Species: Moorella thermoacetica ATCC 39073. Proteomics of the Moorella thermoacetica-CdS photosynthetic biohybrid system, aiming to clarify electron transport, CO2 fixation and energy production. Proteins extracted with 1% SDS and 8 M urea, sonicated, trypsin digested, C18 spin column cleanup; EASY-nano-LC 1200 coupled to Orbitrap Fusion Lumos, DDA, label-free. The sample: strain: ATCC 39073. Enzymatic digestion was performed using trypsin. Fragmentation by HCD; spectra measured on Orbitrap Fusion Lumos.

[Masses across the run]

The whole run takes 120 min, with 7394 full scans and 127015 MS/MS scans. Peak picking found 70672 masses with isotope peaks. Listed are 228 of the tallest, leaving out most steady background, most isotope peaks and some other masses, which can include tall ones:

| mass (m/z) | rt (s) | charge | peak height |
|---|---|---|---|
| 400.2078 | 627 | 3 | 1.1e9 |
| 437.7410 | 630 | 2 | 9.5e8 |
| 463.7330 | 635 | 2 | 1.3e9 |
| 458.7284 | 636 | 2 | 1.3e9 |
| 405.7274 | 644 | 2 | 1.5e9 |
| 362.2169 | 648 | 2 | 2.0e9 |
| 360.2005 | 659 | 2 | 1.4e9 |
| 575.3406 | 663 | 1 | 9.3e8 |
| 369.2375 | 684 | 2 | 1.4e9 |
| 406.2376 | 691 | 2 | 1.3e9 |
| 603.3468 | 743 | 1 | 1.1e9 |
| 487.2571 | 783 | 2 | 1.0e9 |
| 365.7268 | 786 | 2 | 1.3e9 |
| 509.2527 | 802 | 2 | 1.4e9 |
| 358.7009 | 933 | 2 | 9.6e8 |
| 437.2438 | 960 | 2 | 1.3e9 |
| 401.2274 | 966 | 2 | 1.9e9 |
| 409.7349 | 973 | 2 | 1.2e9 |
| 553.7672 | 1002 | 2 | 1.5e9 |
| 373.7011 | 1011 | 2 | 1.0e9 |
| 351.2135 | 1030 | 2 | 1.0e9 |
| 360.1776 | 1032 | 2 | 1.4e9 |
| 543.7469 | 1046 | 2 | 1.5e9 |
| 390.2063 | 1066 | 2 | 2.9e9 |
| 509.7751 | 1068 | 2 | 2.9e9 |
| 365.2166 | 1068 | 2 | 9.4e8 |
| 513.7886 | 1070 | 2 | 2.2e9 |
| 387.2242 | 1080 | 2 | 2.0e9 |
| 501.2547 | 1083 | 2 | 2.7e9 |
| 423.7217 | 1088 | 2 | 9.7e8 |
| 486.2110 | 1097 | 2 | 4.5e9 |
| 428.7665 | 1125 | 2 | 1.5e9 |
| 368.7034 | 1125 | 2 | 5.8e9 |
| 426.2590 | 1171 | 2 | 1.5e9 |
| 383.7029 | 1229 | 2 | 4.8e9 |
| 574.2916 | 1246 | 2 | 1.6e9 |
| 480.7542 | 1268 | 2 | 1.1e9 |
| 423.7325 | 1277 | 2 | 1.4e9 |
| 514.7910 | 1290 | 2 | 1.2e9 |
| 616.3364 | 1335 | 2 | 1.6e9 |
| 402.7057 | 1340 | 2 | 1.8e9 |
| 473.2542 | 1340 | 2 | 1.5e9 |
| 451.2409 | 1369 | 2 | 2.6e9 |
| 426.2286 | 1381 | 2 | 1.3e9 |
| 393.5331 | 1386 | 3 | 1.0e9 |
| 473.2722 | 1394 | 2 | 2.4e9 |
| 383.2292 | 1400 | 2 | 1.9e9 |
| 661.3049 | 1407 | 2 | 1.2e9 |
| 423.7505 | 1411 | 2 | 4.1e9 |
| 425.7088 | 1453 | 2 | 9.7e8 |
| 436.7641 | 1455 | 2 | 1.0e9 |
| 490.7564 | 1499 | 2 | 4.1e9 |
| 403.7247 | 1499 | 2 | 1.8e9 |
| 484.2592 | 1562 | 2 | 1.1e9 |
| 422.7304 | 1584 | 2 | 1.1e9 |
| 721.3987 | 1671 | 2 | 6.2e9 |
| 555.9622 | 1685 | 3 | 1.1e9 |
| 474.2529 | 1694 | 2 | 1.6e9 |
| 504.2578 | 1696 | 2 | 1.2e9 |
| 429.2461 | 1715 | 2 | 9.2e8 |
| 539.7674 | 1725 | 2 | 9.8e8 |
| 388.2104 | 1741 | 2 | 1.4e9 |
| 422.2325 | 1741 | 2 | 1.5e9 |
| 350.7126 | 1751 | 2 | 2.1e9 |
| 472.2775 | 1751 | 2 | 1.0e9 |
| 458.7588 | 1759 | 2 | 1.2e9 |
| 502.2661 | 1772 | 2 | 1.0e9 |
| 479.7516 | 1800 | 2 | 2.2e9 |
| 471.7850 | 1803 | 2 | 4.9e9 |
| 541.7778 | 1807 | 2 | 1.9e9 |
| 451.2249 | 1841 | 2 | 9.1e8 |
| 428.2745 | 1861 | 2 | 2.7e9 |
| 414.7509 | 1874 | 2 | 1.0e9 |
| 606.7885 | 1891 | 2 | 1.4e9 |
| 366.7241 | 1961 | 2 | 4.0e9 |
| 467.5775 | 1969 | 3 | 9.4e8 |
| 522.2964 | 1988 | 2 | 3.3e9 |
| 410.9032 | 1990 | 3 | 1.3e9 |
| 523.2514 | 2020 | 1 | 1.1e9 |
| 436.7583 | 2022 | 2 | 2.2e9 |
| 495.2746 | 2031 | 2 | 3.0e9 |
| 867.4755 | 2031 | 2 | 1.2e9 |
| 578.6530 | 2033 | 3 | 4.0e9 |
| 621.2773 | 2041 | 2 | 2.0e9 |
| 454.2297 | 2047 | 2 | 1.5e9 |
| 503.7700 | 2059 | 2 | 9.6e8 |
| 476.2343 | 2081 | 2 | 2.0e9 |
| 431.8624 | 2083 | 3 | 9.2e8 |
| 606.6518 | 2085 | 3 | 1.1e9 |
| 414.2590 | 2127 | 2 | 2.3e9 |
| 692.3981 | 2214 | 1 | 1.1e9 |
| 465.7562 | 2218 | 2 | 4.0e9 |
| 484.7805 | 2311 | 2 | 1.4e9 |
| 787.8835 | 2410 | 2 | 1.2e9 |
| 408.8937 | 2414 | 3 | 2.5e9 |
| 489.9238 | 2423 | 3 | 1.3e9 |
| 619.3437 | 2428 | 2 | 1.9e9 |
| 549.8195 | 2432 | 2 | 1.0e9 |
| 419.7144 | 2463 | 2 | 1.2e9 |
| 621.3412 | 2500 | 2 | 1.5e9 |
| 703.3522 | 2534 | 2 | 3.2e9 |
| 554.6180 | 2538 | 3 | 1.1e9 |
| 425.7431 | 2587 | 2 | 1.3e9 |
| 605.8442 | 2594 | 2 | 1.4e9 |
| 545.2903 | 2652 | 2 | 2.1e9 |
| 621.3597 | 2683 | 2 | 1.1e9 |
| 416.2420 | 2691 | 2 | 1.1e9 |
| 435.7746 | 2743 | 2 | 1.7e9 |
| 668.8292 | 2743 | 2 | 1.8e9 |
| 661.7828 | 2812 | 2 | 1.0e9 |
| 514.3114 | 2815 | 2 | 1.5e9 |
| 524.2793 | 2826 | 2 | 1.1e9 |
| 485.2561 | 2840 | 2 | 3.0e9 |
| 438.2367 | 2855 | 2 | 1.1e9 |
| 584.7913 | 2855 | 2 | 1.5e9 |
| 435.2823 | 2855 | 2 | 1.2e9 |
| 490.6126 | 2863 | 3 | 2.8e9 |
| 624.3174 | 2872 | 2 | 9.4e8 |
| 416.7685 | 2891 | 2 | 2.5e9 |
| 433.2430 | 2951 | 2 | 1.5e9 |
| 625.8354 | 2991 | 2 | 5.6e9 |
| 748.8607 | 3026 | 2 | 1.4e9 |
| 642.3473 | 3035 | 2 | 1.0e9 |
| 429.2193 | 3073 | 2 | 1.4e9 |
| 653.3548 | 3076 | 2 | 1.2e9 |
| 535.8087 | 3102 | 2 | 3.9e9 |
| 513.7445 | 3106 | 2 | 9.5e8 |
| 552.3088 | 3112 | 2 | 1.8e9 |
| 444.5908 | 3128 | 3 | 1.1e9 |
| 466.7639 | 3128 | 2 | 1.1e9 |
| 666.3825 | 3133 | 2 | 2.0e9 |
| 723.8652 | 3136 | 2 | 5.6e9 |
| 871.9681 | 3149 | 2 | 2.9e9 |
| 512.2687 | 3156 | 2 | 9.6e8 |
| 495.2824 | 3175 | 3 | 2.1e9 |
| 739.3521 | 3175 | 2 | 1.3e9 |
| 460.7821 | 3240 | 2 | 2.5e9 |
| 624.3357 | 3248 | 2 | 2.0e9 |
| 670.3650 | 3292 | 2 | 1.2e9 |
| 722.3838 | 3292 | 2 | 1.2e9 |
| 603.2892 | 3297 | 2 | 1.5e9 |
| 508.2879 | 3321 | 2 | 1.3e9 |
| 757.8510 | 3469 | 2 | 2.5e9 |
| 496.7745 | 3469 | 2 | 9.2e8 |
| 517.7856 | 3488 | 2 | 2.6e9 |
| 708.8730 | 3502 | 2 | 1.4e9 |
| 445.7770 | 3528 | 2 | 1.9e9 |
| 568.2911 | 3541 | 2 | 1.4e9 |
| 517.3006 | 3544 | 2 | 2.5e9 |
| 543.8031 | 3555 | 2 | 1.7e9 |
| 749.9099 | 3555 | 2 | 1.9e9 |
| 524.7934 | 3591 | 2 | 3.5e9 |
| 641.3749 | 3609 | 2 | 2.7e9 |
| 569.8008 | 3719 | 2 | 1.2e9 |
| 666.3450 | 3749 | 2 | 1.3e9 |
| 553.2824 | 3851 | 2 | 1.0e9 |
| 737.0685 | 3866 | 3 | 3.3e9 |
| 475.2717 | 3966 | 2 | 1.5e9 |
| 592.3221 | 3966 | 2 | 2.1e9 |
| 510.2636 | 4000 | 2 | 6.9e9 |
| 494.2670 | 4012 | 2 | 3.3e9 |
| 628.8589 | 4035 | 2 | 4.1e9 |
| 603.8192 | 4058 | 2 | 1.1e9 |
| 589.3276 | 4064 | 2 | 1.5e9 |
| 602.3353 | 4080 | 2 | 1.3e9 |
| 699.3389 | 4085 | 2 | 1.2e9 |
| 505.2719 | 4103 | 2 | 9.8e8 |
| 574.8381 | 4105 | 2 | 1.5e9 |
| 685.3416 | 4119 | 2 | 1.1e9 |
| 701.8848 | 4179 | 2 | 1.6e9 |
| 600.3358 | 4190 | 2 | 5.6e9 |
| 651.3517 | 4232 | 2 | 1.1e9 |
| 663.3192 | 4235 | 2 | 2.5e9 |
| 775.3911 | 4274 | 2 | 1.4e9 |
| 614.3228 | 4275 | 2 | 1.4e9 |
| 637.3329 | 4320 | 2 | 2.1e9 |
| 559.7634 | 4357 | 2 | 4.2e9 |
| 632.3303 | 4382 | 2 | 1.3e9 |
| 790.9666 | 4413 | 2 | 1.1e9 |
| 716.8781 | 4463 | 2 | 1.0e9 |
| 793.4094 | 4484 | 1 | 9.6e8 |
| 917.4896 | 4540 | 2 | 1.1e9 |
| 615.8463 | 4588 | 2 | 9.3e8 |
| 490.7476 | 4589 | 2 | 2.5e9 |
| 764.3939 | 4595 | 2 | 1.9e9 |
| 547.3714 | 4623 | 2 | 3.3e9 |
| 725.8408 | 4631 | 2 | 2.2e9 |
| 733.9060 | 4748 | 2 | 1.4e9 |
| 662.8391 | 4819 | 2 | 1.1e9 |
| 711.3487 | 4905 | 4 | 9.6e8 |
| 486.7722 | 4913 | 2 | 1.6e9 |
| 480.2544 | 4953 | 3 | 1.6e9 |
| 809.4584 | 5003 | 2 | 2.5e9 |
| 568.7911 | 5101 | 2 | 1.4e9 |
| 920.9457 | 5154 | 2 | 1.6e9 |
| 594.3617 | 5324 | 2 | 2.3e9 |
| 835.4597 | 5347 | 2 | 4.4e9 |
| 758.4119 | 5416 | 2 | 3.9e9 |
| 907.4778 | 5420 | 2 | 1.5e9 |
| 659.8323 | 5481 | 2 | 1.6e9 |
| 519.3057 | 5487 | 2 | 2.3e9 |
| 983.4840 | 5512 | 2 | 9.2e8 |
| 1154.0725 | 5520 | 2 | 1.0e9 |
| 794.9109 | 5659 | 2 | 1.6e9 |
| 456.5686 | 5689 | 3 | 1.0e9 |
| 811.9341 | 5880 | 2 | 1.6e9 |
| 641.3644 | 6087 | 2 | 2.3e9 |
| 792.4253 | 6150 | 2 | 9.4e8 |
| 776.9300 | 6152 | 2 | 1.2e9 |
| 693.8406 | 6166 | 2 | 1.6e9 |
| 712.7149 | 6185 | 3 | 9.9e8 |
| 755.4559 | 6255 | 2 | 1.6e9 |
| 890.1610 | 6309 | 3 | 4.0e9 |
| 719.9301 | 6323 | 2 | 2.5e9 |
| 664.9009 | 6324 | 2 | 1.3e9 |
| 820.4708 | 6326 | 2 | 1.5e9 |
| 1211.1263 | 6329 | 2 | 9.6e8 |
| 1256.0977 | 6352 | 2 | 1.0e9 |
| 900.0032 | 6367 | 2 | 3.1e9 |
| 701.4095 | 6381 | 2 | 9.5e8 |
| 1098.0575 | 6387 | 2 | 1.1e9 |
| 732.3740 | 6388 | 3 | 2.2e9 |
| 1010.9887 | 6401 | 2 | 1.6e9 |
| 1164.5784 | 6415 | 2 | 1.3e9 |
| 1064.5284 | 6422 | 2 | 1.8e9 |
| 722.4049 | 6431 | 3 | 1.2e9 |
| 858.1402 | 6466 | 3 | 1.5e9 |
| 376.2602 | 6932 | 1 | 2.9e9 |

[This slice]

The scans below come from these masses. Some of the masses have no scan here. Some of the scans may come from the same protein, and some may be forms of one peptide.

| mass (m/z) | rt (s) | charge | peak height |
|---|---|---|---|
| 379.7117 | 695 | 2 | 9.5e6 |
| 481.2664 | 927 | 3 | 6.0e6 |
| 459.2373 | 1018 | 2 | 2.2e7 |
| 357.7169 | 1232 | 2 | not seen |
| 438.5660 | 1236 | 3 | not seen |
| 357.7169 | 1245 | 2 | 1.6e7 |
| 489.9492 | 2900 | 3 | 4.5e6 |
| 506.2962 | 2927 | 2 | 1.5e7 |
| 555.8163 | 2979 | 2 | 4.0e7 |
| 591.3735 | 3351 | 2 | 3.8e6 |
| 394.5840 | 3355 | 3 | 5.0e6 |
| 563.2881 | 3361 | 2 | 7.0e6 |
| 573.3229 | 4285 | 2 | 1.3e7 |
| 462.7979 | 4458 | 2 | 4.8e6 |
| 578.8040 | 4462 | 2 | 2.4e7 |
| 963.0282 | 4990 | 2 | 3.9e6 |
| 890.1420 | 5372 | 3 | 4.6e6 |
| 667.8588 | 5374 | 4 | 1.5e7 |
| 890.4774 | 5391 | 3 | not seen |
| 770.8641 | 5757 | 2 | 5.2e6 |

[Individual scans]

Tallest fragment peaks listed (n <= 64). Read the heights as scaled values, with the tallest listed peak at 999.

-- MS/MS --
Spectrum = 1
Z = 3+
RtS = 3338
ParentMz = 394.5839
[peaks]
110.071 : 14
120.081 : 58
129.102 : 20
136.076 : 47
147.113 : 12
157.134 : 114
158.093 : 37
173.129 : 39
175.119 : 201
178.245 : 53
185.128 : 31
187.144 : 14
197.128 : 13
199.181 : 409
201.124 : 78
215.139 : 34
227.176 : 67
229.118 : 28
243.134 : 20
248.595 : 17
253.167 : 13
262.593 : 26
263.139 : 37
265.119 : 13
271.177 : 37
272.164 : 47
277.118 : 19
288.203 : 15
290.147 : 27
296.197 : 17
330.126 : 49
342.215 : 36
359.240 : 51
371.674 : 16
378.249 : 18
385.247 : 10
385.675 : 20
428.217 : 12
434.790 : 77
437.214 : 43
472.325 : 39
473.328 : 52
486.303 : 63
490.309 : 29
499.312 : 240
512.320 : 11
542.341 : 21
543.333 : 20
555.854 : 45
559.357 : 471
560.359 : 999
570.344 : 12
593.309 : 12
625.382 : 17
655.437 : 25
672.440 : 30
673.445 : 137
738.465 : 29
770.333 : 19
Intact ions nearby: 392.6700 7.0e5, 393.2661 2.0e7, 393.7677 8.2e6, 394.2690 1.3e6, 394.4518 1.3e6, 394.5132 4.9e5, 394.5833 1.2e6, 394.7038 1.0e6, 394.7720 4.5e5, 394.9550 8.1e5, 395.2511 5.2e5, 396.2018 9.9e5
Best hit: ALEILRPLTR
Probability: 0.98
Peak labels: 157.134 (a2), 158.093 (y1-NH3), 175.119 (y1), 185.128 (b2), 378.249 (y6²⁺), 434.790 (y7²⁺), 486.303 (y4), 490.309 (y8-H2O²⁺), 499.312 (y8²⁺), 512.320 (internal-EILR), 555.854 (y9²⁺), 625.382 (y5-NH3), 738.465 (y6-NH3)
Probably co-isolated: LISLALR (2+), giving 227.176 (b2), 288.203 (y2), 359.240 (y3), 472.325 (y4), 559.357 (y5), 672.440 (y6)

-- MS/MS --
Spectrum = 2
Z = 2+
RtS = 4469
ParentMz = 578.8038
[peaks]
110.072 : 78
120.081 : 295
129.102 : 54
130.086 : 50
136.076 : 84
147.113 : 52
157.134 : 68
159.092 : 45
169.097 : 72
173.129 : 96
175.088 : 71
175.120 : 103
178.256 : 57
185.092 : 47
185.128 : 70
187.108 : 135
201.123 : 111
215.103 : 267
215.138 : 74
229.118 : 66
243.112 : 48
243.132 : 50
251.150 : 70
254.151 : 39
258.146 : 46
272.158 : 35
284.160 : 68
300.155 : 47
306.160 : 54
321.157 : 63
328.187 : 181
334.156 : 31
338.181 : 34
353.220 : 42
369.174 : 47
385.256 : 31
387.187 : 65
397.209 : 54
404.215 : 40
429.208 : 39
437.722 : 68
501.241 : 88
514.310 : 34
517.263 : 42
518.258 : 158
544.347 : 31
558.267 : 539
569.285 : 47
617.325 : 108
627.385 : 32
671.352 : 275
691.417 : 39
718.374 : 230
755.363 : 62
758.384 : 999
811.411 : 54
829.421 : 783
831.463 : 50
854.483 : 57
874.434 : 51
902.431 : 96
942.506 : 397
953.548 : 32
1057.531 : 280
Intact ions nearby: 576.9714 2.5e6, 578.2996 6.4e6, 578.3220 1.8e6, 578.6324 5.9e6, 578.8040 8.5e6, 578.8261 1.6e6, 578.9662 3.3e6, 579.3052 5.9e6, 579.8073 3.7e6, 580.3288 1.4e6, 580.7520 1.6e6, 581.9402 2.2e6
Best hit: VDLASLGYYR
Probability: 0.99
Peak labels: 136.076 (Y immonium), 157.134 (internal-LA-CO), 173.129 (internal-SL-CO), 175.120 (y1), 185.128 (internal-LA), 187.108 (a2), 201.123 (internal-SL), 215.103 (b2), 229.118 (internal-DL), 254.151 (internal-LAS-H2O), 258.146 (internal-SLG), 272.158 (internal-LAS), 300.155 (internal-DLA), 321.157 (y2-NH3), 328.187 (b3), 338.181 (y2), 387.187 (internal-DLAS), 501.241 (y3), 558.267 (y4), 671.352 (y5), 758.384 (y6), 811.411 (y7-H2O), 829.421 (y7), 942.506 (y8), 1057.531 (y9)
Probably co-isolated: FWLHNGFITVNQEK (3+), giving 147.113 (y1), 334.156 (b2), 404.215 (y3), 518.258 (y4), 617.325 (y5), 718.374 (y6), 755.363 (b6), 831.463 (y7), 902.431 (b7)

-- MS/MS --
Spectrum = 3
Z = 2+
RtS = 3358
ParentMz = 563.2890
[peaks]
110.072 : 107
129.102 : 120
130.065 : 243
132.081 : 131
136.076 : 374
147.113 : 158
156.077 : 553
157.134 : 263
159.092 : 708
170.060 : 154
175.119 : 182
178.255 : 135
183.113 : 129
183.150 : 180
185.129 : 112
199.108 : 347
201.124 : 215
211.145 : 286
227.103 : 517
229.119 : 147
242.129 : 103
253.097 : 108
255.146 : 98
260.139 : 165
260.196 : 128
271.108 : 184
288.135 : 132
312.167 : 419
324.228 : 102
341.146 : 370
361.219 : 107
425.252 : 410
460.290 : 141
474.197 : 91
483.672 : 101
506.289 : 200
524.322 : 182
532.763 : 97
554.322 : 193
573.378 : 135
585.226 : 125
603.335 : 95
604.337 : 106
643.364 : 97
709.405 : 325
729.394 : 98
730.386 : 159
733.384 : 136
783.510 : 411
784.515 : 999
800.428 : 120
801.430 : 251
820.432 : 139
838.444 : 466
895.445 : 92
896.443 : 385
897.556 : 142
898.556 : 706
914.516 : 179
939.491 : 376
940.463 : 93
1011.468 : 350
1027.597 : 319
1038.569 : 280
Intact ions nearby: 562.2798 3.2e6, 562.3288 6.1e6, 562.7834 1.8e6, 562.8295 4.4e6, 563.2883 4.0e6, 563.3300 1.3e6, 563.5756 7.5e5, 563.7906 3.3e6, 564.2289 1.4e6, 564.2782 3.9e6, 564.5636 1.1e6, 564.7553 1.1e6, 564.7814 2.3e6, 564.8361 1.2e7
Best hit: WTEGQVLGVH
Probability: 0.99
Peak labels: 110.072 (H immonium), 156.077 (y1), 159.092 (W immonium), 255.146 (y2), 260.139 (a2), 288.135 (b2), 312.167 (y3), 425.252 (y4), 474.197 (b4), 524.322 (y5), 585.226 (b5-NH3), 709.405 (y7), 820.432 (y8-H2O), 838.444 (y8), 939.491 (y9)

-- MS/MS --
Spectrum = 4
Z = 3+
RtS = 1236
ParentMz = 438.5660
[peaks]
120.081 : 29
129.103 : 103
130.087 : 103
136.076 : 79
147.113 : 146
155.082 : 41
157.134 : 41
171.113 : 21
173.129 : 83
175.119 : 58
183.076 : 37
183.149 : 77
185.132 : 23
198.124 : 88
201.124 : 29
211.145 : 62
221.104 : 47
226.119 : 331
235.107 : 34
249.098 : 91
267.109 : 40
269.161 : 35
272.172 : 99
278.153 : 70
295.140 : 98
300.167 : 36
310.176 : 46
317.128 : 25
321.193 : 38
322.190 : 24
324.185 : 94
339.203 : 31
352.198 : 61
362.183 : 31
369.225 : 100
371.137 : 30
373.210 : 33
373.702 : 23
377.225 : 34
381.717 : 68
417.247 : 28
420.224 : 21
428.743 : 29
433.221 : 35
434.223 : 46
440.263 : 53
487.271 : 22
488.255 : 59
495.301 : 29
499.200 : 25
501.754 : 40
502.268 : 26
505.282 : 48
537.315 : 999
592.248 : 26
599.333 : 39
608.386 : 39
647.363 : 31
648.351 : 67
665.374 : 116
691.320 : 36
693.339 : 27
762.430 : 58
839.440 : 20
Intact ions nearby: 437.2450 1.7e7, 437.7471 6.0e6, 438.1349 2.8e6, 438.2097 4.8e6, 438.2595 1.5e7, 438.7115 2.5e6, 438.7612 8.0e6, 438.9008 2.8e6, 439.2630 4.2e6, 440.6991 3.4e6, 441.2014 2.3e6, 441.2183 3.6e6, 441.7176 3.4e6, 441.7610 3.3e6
Best hit: TPLYGEHVAAGAK
Probability: 0.90
Peak labels: 129.103 (y1-H2O), 130.087 (y1-NH3), 136.076 (Y immonium), 147.113 (y1), 171.113 (a2), 201.124 (y2-NH3), 417.247 (y5), 420.224 (y9²⁺), 501.754 (y10²⁺), 839.440 (y9)
Probably co-isolated: IPQPAPPR (2+), giving 175.119 (y1), 211.145 (b2), 272.172 (y2), 339.203 (b3), 369.225 (y3), 440.263 (y4), 537.315 (y5), 665.374 (y6), 762.430 (y7)

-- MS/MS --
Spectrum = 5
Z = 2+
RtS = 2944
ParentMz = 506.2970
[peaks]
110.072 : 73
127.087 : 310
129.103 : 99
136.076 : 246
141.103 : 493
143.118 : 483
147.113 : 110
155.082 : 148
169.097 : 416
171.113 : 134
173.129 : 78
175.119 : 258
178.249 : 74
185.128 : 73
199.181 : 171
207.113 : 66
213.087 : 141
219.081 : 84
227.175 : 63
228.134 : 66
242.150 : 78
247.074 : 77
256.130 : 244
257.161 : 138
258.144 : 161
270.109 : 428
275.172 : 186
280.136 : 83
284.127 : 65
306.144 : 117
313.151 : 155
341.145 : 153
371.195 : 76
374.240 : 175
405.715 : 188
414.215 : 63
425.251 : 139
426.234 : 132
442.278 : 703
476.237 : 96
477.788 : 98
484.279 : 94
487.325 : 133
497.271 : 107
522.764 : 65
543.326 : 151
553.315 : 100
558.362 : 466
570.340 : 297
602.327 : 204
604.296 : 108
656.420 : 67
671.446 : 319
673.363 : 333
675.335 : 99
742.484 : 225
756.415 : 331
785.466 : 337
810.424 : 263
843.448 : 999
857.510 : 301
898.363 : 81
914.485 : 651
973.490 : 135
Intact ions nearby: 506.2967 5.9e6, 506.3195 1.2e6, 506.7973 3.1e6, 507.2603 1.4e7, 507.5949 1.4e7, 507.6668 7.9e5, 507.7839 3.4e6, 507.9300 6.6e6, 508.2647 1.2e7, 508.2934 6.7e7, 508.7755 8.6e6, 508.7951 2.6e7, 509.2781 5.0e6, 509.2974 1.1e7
Best hit: GPDALALVQK
Probability: 0.99
Peak labels: 127.087 (a2), 129.103 (y1-H2O), 147.113 (y1), 155.082 (b2), 257.161 (y2-H2O), 258.144 (y2-NH3), 270.109 (b3), 275.172 (y2), 284.127 (internal-PDA), 313.151 (a4), 341.145 (b4), 371.195 (internal-DALA), 374.240 (y3), 477.788 (y9²⁺), 487.325 (y4), 558.362 (y5), 671.446 (y6), 742.484 (y7), 857.510 (y8)
Probably co-isolated: GIAAYAYHAGELGAR (3+), giving 171.113 (b2), 175.119 (y1), 242.150 (b3), 602.327 (y6), 673.363 (y7), 810.424 (y8), 973.490 (y9)

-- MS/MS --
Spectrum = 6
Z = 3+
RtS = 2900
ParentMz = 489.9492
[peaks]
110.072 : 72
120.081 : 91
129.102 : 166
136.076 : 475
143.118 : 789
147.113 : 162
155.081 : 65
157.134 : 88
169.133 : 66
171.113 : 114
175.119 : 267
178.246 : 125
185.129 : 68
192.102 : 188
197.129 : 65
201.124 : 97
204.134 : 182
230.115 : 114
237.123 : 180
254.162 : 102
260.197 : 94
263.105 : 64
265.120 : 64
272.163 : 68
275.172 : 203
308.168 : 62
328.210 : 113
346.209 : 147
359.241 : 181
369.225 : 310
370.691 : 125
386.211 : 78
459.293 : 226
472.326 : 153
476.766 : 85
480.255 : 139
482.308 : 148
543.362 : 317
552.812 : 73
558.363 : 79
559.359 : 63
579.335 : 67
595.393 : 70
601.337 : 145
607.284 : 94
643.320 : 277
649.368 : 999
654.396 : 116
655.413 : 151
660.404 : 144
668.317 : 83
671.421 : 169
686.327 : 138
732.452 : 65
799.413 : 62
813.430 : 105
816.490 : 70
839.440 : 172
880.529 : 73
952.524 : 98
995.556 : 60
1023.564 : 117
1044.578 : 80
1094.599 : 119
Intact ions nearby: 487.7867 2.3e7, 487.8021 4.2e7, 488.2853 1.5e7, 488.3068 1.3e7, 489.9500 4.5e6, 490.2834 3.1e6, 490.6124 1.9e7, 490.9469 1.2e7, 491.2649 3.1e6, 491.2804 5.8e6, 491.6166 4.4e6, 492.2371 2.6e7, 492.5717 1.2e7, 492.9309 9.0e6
Best hit: GIPRPEYPVLAAGK
Probability: 0.99
Peak labels: 129.102 (y1-H2O), 136.076 (Y immonium), 143.118 (a2), 147.113 (y1), 157.134 (internal-LA-CO), 169.133 (internal-PV-CO), 171.113 (b2), 185.129 (internal-LA), 197.129 (internal-PV), 204.134 (y2), 254.162 (internal-PR), 275.172 (y3), 328.210 (y7²⁺), 346.209 (y4), 459.293 (y5), 480.255 (internal-PRPE), 552.812 (b10-H2O²⁺), 558.363 (y6), 643.320 (internal-PRPEY), 649.368 (y12²⁺), 655.413 (y7), 813.430 (b7), 1044.578 (y10)
Probably co-isolated: VGQHYTIQAIAIR (3+), giving 175.119 (y1), 359.241 (y3), 472.326 (y4), 543.362 (y5), 671.421 (y6), 686.327 (b6), 799.413 (b7)

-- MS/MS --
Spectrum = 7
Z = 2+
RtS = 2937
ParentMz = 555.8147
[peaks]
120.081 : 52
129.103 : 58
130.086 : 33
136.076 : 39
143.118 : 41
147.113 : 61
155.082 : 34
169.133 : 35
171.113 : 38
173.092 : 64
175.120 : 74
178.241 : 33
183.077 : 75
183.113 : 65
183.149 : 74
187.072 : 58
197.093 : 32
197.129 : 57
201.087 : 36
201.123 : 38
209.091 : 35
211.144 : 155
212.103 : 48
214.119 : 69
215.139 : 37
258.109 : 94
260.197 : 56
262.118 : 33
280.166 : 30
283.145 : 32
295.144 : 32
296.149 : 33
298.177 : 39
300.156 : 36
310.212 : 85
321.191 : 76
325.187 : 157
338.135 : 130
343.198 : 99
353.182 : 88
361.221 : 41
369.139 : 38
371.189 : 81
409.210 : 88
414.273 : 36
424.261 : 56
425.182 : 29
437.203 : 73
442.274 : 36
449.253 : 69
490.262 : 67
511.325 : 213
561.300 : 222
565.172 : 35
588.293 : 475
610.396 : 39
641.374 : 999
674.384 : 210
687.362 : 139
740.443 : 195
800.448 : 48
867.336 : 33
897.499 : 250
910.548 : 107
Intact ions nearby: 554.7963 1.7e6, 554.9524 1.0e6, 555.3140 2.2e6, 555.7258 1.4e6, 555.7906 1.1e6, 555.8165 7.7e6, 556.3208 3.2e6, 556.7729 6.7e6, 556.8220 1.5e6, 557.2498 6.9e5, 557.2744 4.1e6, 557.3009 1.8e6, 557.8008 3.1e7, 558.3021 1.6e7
Best hit: EAGLVPAGLGAR
Probability: 0.90
Peak labels: 173.092 (a2), 175.120 (y1), 183.077 (b2-H2O), 201.087 (b2), 258.109 (b3), 310.212 (internal-LVP), 321.191 (y7²⁺), 325.187 (internal-VPAG), 343.198 (a4), 353.182 (b4-H2O), 371.189 (b4), 641.374 (y7), 740.443 (y8), 910.548 (y10)
Probably co-isolated: VNPLVPQMGR (2+), giving 214.119 (b2), 588.293 (y5), 687.362 (y6), 800.448 (y7), 897.499 (y8)

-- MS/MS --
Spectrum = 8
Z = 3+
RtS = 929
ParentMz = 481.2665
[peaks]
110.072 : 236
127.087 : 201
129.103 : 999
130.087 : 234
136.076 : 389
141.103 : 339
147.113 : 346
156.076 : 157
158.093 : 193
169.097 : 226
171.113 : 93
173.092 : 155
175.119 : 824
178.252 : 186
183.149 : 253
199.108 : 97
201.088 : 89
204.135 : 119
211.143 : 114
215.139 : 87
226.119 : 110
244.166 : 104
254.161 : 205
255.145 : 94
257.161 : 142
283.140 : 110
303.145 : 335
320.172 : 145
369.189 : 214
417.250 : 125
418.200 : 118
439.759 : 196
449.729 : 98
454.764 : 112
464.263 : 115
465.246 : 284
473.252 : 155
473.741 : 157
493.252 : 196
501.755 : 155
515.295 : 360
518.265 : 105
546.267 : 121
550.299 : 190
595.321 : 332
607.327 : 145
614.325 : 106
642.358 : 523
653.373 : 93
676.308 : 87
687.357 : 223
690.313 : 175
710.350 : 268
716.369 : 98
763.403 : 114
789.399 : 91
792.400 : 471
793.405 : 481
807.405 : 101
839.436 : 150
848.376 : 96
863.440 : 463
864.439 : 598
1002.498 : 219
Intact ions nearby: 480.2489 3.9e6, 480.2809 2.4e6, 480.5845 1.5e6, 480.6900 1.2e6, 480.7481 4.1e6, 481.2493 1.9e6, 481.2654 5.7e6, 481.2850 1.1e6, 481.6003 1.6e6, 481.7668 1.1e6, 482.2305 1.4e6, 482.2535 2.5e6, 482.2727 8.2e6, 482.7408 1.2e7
Relative to scan 4, this peptide measures about 128.10 Da heavier. Recurring here: scan 4's y1, y5, y9 and y10²⁺.
Best hit: KTPLYGEHVAAGAK
Probability: 0.90
Peak labels: 110.072 (H immonium), 129.103 (y1-H2O), 130.087 (y1-NH3), 136.076 (Y immonium), 147.113 (y1), 257.161 (y3-H2O), 417.250 (y5), 501.755 (y10²⁺), 642.358 (b6-H2O), 653.373 (y7), 839.436 (y9), 1002.498 (y10)
Probably co-isolated: RPDGSYIR (2+), giving 175.119 (y1), 254.161 (b2), 369.189 (b3), 595.321 (y5), 676.308 (b6), 710.350 (y6)

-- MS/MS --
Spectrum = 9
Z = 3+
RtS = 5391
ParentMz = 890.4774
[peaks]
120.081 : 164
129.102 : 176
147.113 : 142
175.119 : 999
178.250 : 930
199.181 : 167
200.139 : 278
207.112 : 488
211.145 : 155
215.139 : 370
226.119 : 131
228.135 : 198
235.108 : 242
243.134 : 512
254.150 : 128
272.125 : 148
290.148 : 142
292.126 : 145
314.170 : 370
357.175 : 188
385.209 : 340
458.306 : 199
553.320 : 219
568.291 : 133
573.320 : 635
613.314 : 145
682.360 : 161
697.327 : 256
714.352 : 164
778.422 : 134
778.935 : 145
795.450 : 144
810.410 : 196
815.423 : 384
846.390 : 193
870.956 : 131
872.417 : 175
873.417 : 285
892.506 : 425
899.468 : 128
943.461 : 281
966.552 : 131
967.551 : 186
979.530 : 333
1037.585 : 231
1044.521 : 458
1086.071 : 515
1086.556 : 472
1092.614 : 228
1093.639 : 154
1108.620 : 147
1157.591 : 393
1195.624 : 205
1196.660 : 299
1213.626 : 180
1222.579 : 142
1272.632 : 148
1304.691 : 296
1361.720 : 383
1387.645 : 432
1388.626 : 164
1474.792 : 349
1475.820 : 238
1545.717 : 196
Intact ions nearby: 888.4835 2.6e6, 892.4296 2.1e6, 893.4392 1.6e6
Best hit: LEAALPLYGHELGPDISPLEAGLHR at M+1
Probability: 0.99
Peak labels: 175.119 (y1), 215.139 (a2), 243.134 (b2), 272.125 (internal-EAA), 314.170 (b3), 385.209 (b4), 553.320 (y5), 568.291 (internal-PLYGH), 682.360 (y6), 697.327 (internal-PLYGHE), 778.422 (y7-NH3), 795.450 (y7), 870.956 (y16²⁺), 892.506 (y8), 899.468 (y17²⁺), 979.530 (y9), 1086.071 (y20²⁺), 1092.614 (y10), 1304.691 (y12), 1361.720 (y13), 1474.792 (y14)

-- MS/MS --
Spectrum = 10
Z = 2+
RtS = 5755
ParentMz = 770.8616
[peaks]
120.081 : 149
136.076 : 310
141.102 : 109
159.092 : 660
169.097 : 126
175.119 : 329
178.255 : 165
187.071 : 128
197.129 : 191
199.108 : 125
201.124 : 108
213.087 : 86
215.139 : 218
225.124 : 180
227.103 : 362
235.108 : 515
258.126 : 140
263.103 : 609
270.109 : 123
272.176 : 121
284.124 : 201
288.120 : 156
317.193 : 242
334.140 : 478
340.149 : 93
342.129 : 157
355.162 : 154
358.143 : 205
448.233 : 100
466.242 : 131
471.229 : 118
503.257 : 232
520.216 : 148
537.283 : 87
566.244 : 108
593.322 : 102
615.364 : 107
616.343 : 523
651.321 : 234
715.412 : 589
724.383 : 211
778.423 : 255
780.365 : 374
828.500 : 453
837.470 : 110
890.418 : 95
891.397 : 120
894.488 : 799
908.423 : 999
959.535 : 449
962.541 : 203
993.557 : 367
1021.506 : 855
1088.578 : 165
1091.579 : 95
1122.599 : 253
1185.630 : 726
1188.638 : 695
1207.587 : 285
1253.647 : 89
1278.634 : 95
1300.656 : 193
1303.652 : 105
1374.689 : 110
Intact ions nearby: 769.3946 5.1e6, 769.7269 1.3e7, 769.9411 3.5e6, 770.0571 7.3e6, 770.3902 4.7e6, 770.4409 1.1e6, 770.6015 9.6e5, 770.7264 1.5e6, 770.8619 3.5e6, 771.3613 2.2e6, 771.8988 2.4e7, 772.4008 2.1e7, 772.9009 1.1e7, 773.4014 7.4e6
Best hit: DFAWIQENASGFR
Probability: 0.99
Peak labels: 120.081 (F immonium), 159.092 (W immonium), 175.119 (y1), 235.108 (a2), 263.103 (b2), 334.140 (b3), 448.233 (y4-H2O), 466.242 (y4), 520.216 (b4), 537.283 (y5), 651.321 (y6), 780.365 (y7), 891.397 (y8-NH3), 908.423 (y8), 1021.506 (y9), 1207.587 (y10), 1278.634 (y11)
Probably co-isolated: GETMEVGLYLAMAR (2+), giving 187.071 (b2), 288.120 (b3), 724.383 (y6), 837.470 (y7), 894.488 (y8), 993.557 (y9), 1122.599 (y10), 1253.647 (y11)

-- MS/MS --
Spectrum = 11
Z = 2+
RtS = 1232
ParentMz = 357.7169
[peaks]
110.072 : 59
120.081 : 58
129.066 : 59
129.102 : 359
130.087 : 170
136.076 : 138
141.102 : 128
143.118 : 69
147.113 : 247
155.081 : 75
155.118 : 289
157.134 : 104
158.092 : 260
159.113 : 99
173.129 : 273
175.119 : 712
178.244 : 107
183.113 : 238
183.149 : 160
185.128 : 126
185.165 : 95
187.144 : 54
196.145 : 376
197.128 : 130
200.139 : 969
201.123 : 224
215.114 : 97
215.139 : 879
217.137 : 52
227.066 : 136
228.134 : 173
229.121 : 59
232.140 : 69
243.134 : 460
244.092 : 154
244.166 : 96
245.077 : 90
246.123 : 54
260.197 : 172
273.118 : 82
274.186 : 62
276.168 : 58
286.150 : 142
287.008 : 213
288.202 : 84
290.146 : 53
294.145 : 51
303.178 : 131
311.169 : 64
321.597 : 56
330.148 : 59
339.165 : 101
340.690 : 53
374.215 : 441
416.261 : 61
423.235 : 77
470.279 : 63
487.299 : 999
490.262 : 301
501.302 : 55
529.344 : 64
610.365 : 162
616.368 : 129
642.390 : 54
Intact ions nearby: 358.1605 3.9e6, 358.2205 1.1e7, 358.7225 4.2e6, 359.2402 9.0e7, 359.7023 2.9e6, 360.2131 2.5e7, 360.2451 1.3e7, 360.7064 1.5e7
Best hit: NILAAGR
Probability: 0.99
Peak labels: 158.092 (y1-NH3), 175.119 (y1), 200.139 (a2), 215.114 (y2-NH3), 228.134 (b2), 232.140 (y2), 286.150 (y3-NH3), 303.178 (y3), 374.215 (y4), 487.299 (y5)

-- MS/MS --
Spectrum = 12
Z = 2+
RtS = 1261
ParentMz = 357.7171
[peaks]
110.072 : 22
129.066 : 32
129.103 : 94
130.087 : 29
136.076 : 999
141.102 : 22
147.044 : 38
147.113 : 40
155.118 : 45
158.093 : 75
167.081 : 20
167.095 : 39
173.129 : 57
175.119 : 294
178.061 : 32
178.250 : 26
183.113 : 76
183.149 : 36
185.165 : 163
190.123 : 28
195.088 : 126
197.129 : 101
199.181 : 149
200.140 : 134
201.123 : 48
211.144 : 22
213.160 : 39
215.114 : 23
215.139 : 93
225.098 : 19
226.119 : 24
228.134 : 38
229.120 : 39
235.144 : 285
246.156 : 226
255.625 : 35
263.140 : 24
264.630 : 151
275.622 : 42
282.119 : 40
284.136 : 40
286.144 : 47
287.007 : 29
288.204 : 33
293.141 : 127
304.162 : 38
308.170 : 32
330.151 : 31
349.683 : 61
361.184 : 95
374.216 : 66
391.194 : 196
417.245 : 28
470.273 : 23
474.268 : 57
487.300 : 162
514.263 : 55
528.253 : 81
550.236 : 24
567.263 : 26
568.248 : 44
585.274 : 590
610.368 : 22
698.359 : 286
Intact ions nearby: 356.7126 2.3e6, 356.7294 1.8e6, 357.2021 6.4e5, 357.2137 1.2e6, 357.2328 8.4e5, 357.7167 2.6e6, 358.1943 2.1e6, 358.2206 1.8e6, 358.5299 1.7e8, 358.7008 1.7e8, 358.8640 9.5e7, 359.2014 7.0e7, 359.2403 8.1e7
The same precursor as scan 11 and at about the same time. The peaks in common include scan 11's b2, y1, y4 and y5.
Best hit: NILAAGR
Probability: 0.85
Peak labels: 158.093 (y1-NH3), 175.119 (y1), 200.140 (a2), 215.114 (y2-NH3), 228.134 (b2), 374.216 (y4), 470.273 (y5-NH3), 487.300 (y5)
Probably co-isolated: YVIIGHSER (3+), giving 263.140 (b2), 304.162 (y2), 391.194 (y3), 528.253 (y4), 585.274 (y5), 698.359 (y6)

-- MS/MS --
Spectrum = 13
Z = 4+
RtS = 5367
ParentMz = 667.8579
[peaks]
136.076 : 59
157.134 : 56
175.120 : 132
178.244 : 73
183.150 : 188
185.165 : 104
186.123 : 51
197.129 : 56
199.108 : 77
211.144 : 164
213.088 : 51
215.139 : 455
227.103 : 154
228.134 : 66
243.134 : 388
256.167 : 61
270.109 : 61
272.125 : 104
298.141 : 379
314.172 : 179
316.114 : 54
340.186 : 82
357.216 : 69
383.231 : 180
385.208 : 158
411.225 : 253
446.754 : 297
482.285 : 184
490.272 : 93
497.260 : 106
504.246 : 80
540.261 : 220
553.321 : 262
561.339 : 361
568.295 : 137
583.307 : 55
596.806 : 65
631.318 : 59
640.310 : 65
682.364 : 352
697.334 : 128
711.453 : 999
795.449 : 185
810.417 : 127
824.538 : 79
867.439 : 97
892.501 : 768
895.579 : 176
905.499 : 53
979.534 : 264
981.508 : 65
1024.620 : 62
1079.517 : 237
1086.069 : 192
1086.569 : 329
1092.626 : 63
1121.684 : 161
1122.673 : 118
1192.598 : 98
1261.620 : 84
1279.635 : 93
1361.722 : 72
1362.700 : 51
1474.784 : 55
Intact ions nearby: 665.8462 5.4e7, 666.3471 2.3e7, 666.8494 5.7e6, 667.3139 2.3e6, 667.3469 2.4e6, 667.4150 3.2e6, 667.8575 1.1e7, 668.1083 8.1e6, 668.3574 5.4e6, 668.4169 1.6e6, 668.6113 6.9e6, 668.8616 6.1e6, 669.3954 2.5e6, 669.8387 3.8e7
Best hit: LEAALPLYGHELGPDISPLEAGLHR
Probability: 0.99
Peak labels: 136.076 (Y immonium), 175.120 (y1), 215.139 (a2), 243.134 (b2), 256.167 (internal-AAL), 270.109 (internal-GPD), 272.125 (internal-EAA), 314.172 (b3), 340.186 (internal-PLE), 357.216 (a4), 385.208 (b4), 411.225 (internal-PLEA), 446.754 (y8²⁺), 482.285 (y4), 490.272 (y9²⁺), 553.321 (y5), 682.364 (y6), 697.334 (internal-PLYGHE), 795.449 (y7), 892.501 (y8), 979.534 (y9), 1086.069 (y20²⁺), 1086.569 (y20²⁺ isotope), 1092.626 (y10), 1361.722 (y13)
Probably co-isolated: LVPEAIPAILAAR (2+), giving 711.453 (y7), 824.538 (y8), 895.579 (y9), 1024.620 (y10)

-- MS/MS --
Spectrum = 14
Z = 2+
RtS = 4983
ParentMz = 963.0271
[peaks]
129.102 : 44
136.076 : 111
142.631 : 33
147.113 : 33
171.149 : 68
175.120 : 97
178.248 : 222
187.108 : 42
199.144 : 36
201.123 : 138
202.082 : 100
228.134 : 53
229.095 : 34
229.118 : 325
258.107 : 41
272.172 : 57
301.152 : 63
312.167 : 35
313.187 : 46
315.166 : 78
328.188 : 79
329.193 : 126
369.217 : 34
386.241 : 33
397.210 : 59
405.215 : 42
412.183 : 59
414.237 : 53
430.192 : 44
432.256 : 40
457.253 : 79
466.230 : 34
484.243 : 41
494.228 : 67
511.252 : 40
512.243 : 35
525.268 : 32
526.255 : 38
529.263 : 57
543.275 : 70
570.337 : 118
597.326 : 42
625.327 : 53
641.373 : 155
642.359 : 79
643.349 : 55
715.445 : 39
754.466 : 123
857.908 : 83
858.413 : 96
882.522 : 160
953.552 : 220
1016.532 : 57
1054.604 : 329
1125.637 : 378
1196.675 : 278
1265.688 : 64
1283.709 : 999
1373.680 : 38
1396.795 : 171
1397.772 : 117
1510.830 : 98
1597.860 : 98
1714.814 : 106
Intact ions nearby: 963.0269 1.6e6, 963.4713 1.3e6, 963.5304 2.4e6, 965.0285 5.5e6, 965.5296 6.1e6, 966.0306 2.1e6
Best hit: VEVSNISAATAQLALQGPR
Probability: 0.99
Peak labels: 175.120 (y1), 187.108 (internal-VS), 201.123 (a2), 202.082 (internal-SN), 228.134 (internal-NI), 229.118 (b2), 272.172 (y2), 301.152 (internal-VSN), 312.167 (y3-NH3), 313.187 (internal-AQL), 315.166 (internal-SNI), 328.188 (b3), 329.193 (y3), 397.210 (b4-H2O), 414.237 (internal-VSNI), 430.192 (internal-EVSN), 457.253 (y4), 511.252 (b5-H2O), 512.243 (b5-NH3), 529.263 (b5), 570.337 (y5), 625.327 (b6-NH3), 641.373 (y6), 642.359 (y13²⁺), 754.466 (y7), 882.522 (y8), 953.552 (y9), 1054.604 (y10), 1125.637 (y11), 1196.675 (y12), 1265.688 (y13-H2O), 1283.709 (y13), 1396.795 (y14), 1510.830 (y15), 1597.860 (y16)
Probably co-isolated: YLQALGQEASIPEDGYHGEDLVATVGR (3+), giving 405.215 (b3), 432.256 (y4), 715.445 (y7), 1016.532 (y10), 1373.680 (y13), 1714.814 (y16)

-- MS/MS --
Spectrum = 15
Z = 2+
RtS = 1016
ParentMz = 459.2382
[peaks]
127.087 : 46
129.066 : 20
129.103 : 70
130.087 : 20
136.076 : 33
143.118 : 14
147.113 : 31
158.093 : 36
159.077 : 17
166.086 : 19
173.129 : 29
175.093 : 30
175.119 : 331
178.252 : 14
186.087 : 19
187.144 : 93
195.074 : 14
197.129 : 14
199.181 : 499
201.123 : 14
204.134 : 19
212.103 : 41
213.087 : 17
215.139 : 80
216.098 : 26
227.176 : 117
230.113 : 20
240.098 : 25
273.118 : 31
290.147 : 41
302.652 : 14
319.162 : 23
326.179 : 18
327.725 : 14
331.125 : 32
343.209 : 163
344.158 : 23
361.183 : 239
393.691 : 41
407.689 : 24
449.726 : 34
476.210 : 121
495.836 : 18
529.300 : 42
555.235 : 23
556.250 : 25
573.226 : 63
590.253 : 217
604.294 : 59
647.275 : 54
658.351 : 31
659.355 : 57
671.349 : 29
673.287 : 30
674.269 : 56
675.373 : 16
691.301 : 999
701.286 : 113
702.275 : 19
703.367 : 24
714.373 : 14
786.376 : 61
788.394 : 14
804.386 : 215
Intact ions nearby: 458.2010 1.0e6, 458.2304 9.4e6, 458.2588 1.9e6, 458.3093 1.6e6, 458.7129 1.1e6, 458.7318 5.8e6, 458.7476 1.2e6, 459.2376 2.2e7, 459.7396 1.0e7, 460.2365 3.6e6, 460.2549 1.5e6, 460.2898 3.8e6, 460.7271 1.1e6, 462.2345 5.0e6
Best hit: LLTNDADR
Probability: 0.99
Peak labels: 158.093 (y1-NH3), 175.119 (y1), 187.144 (internal-LT-CO), 197.129 (internal-LT-H2O), 199.181 (a2), 215.139 (internal-LT), 216.098 (internal-TN), 227.176 (b2), 273.118 (y2-NH3), 290.147 (y2), 331.125 (internal-TND), 344.158 (y3-NH3), 361.183 (y3), 393.691 (y7-H2O²⁺), 476.210 (y4), 573.226 (y5-NH3), 590.253 (y5), 673.287 (y6-H2O), 674.269 (y6-NH3), 691.301 (y6), 786.376 (y7-H2O), 804.386 (y7)

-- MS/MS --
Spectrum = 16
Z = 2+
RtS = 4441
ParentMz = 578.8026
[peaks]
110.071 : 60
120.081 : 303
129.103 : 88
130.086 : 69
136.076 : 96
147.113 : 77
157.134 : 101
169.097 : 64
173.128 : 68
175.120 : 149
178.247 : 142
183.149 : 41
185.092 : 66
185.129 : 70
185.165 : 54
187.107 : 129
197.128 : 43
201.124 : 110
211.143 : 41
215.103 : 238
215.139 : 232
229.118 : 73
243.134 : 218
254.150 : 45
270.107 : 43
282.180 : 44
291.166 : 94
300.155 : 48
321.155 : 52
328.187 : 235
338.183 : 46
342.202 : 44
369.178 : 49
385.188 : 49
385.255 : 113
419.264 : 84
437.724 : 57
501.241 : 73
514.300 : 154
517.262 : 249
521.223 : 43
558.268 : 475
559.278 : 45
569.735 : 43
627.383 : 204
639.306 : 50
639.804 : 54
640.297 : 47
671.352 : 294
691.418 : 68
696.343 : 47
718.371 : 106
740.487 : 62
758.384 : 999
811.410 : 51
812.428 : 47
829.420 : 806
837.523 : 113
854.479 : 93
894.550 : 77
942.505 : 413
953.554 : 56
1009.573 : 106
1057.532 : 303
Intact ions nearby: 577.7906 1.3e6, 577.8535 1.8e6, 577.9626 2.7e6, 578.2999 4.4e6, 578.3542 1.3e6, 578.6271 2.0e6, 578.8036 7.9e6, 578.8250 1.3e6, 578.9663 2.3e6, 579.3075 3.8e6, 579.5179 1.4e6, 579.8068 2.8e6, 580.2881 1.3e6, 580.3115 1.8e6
Same precursor as scan 2 and at about the same time. The peaks in common include scan 2's y2, y3, y4, y5, y6, y7, y8 and y9.
Best hit: VDLASLGYYR
Probability: 0.99
Peak labels: 136.076 (Y immonium), 157.134 (internal-LA-CO), 173.128 (internal-SL-CO), 175.120 (y1), 185.129 (internal-LA), 187.107 (a2), 201.124 (internal-SL), 215.103 (b2), 229.118 (internal-DL), 300.155 (internal-DLA), 321.155 (y2-NH3), 328.187 (b3), 338.183 (y2), 501.241 (y3), 558.268 (y4), 671.352 (y5), 758.384 (y6), 811.410 (y7-H2O), 829.420 (y7), 942.505 (y8), 1057.532 (y9)

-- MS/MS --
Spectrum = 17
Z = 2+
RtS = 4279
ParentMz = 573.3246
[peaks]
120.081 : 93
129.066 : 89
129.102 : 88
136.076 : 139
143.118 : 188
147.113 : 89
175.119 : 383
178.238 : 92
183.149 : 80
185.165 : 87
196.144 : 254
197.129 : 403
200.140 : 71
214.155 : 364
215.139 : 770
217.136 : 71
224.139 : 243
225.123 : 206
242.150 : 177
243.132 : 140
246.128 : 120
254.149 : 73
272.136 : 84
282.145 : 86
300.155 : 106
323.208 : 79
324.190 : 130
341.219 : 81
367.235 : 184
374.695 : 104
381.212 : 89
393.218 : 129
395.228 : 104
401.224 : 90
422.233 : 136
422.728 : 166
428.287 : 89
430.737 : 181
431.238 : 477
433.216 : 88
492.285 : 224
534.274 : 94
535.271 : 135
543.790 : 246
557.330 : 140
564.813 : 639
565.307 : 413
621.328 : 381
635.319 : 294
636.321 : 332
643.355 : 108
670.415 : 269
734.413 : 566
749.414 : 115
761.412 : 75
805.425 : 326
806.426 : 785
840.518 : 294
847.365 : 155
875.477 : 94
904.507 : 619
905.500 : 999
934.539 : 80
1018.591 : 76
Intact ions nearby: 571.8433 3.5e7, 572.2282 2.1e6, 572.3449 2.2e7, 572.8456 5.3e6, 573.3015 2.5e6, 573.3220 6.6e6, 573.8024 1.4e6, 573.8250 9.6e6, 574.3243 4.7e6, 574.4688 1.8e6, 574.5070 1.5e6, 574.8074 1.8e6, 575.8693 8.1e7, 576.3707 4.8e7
Best hit: QLVGLTMIDR
Probability: 0.90
Peak labels: 175.119 (y1), 214.155 (a2), 224.139 (b2-H2O), 225.123 (b2-NH3), 242.150 (b2), 272.136 (y2-H2O), 323.208 (b3-H2O), 324.190 (b3-NH3), 341.219 (b3), 381.212 (b4-NH3), 534.274 (y4), 564.813 (precursor-NH3²⁺), 635.319 (y5), 805.425 (y7)
Probably co-isolated: EIGLLEVM[Oxidation]VK (2+), giving 147.113 (y1), 300.155 (b3), 393.218 (y3), 492.285 (y4), 621.328 (y5), 734.413 (y6)

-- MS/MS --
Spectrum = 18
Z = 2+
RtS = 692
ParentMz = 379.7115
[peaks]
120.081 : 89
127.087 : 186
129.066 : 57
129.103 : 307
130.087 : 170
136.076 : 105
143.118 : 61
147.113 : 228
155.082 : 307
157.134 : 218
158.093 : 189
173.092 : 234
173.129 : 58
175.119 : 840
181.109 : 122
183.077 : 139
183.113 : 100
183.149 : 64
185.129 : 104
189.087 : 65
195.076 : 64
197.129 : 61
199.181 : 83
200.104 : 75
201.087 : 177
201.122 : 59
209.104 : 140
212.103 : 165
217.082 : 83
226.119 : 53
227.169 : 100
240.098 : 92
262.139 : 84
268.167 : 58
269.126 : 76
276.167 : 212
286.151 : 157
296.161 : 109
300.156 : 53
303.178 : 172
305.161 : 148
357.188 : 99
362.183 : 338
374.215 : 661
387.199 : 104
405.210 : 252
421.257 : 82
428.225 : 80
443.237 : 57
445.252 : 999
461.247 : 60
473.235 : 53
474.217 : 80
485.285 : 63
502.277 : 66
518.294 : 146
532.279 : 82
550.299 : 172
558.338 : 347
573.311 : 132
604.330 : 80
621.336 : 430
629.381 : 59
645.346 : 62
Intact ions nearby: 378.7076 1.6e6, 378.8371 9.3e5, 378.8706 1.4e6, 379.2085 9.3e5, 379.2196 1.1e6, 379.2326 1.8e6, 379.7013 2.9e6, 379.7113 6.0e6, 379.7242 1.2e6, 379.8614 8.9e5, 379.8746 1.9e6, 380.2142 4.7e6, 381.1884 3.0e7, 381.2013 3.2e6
Best hit: EALAAQR
Probability: 0.99
Peak labels: 157.134 (internal-AL-CO), 158.093 (y1-NH3), 173.092 (a2), 175.119 (y1), 183.077 (b2-H2O), 185.129 (internal-AL), 200.104 (internal-AQ), 201.087 (b2), 286.151 (y2-NH3), 296.161 (b3-H2O), 303.178 (y2), 357.188 (y3-NH3), 374.215 (y3), 428.225 (y4-NH3), 445.252 (y4), 558.338 (y5)

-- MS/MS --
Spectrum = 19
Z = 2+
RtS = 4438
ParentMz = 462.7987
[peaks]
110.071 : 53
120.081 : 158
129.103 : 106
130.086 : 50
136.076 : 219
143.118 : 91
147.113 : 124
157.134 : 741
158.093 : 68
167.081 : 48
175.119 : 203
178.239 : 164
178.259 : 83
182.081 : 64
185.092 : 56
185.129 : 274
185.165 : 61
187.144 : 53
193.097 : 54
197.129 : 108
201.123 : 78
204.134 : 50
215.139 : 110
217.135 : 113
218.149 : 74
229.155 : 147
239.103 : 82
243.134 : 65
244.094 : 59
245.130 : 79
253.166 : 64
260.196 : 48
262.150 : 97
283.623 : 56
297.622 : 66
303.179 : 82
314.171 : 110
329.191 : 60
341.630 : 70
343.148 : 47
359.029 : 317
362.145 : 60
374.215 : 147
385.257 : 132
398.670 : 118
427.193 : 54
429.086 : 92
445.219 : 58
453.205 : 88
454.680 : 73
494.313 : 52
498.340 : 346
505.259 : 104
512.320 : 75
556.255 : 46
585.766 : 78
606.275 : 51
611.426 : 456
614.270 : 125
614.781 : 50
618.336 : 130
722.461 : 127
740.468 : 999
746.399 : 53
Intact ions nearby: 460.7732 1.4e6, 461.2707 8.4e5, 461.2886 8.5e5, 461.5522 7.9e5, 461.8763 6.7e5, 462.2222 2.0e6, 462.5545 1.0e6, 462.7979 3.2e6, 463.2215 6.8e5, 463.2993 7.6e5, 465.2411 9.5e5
Best hit: ALEILRPL
Probability: 0.99
Peak labels: 157.134 (a2), 185.129 (b2), 215.139 (internal-LE-CO), 229.155 (y2), 243.134 (internal-LE), 314.171 (b3), 385.257 (y3), 498.340 (y4), 512.320 (internal-EILR), 611.426 (y5), 722.461 (y6-H2O), 740.468 (y6)

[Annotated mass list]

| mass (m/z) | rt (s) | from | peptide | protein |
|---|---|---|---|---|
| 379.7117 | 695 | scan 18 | EALAAQR | gcvT |
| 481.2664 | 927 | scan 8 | KTPLYGEHVAAGAK | gcvT |
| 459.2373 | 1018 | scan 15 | LLTNDADR | gcvT |
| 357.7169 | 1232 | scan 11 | NILAAGR | gcvT |
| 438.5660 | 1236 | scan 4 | TPLYGEHVAAGAK | gcvT |
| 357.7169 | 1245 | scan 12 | NILAAGR | gcvT |
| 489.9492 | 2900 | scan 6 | GIPRPEYPVLAAGK | gcvT |
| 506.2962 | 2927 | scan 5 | GPDALALVQK | gcvT |
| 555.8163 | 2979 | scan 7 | EAGLVPAGLGAR | gcvT |
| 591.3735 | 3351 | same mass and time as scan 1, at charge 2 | ALEILRPLTR | gcvT |
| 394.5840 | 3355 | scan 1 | ALEILRPLTR | gcvT |
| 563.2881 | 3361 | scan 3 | WTEGQVLGVH | gcvT |
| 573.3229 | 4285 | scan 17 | QLVGLTMIDR | gcvT |
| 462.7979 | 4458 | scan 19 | ALEILRPL | gcvT |
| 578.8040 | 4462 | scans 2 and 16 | VDLASLGYYR | gcvT |
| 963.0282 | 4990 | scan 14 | VEVSNISAATAQLALQGPR | gcvT |
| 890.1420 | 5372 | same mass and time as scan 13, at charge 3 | LEAALPLYGHELGPDISPLEAGLHR | gcvT |
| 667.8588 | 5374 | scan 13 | LEAALPLYGHELGPDISPLEAGLHR | gcvT |
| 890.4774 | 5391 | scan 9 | LEAALPLYGHELGPDISPLEAGLHR at M+1 | gcvT |
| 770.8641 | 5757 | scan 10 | DFAWIQENASGFR | gcvT |

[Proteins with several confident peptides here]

- Scans 1, 2, 3, 4, 5, 6, 7, 8, 9, 10, 11, 12, 13, 14, 15, 16, 17, 18 and 19: 16 peptides of Aminomethyltransferase (gcvT, Q2RH46). These scans cover residues 6-19, 61-78, 122-183, 212-230, 235-259, 272-278 and 285-308 of its 366 residues.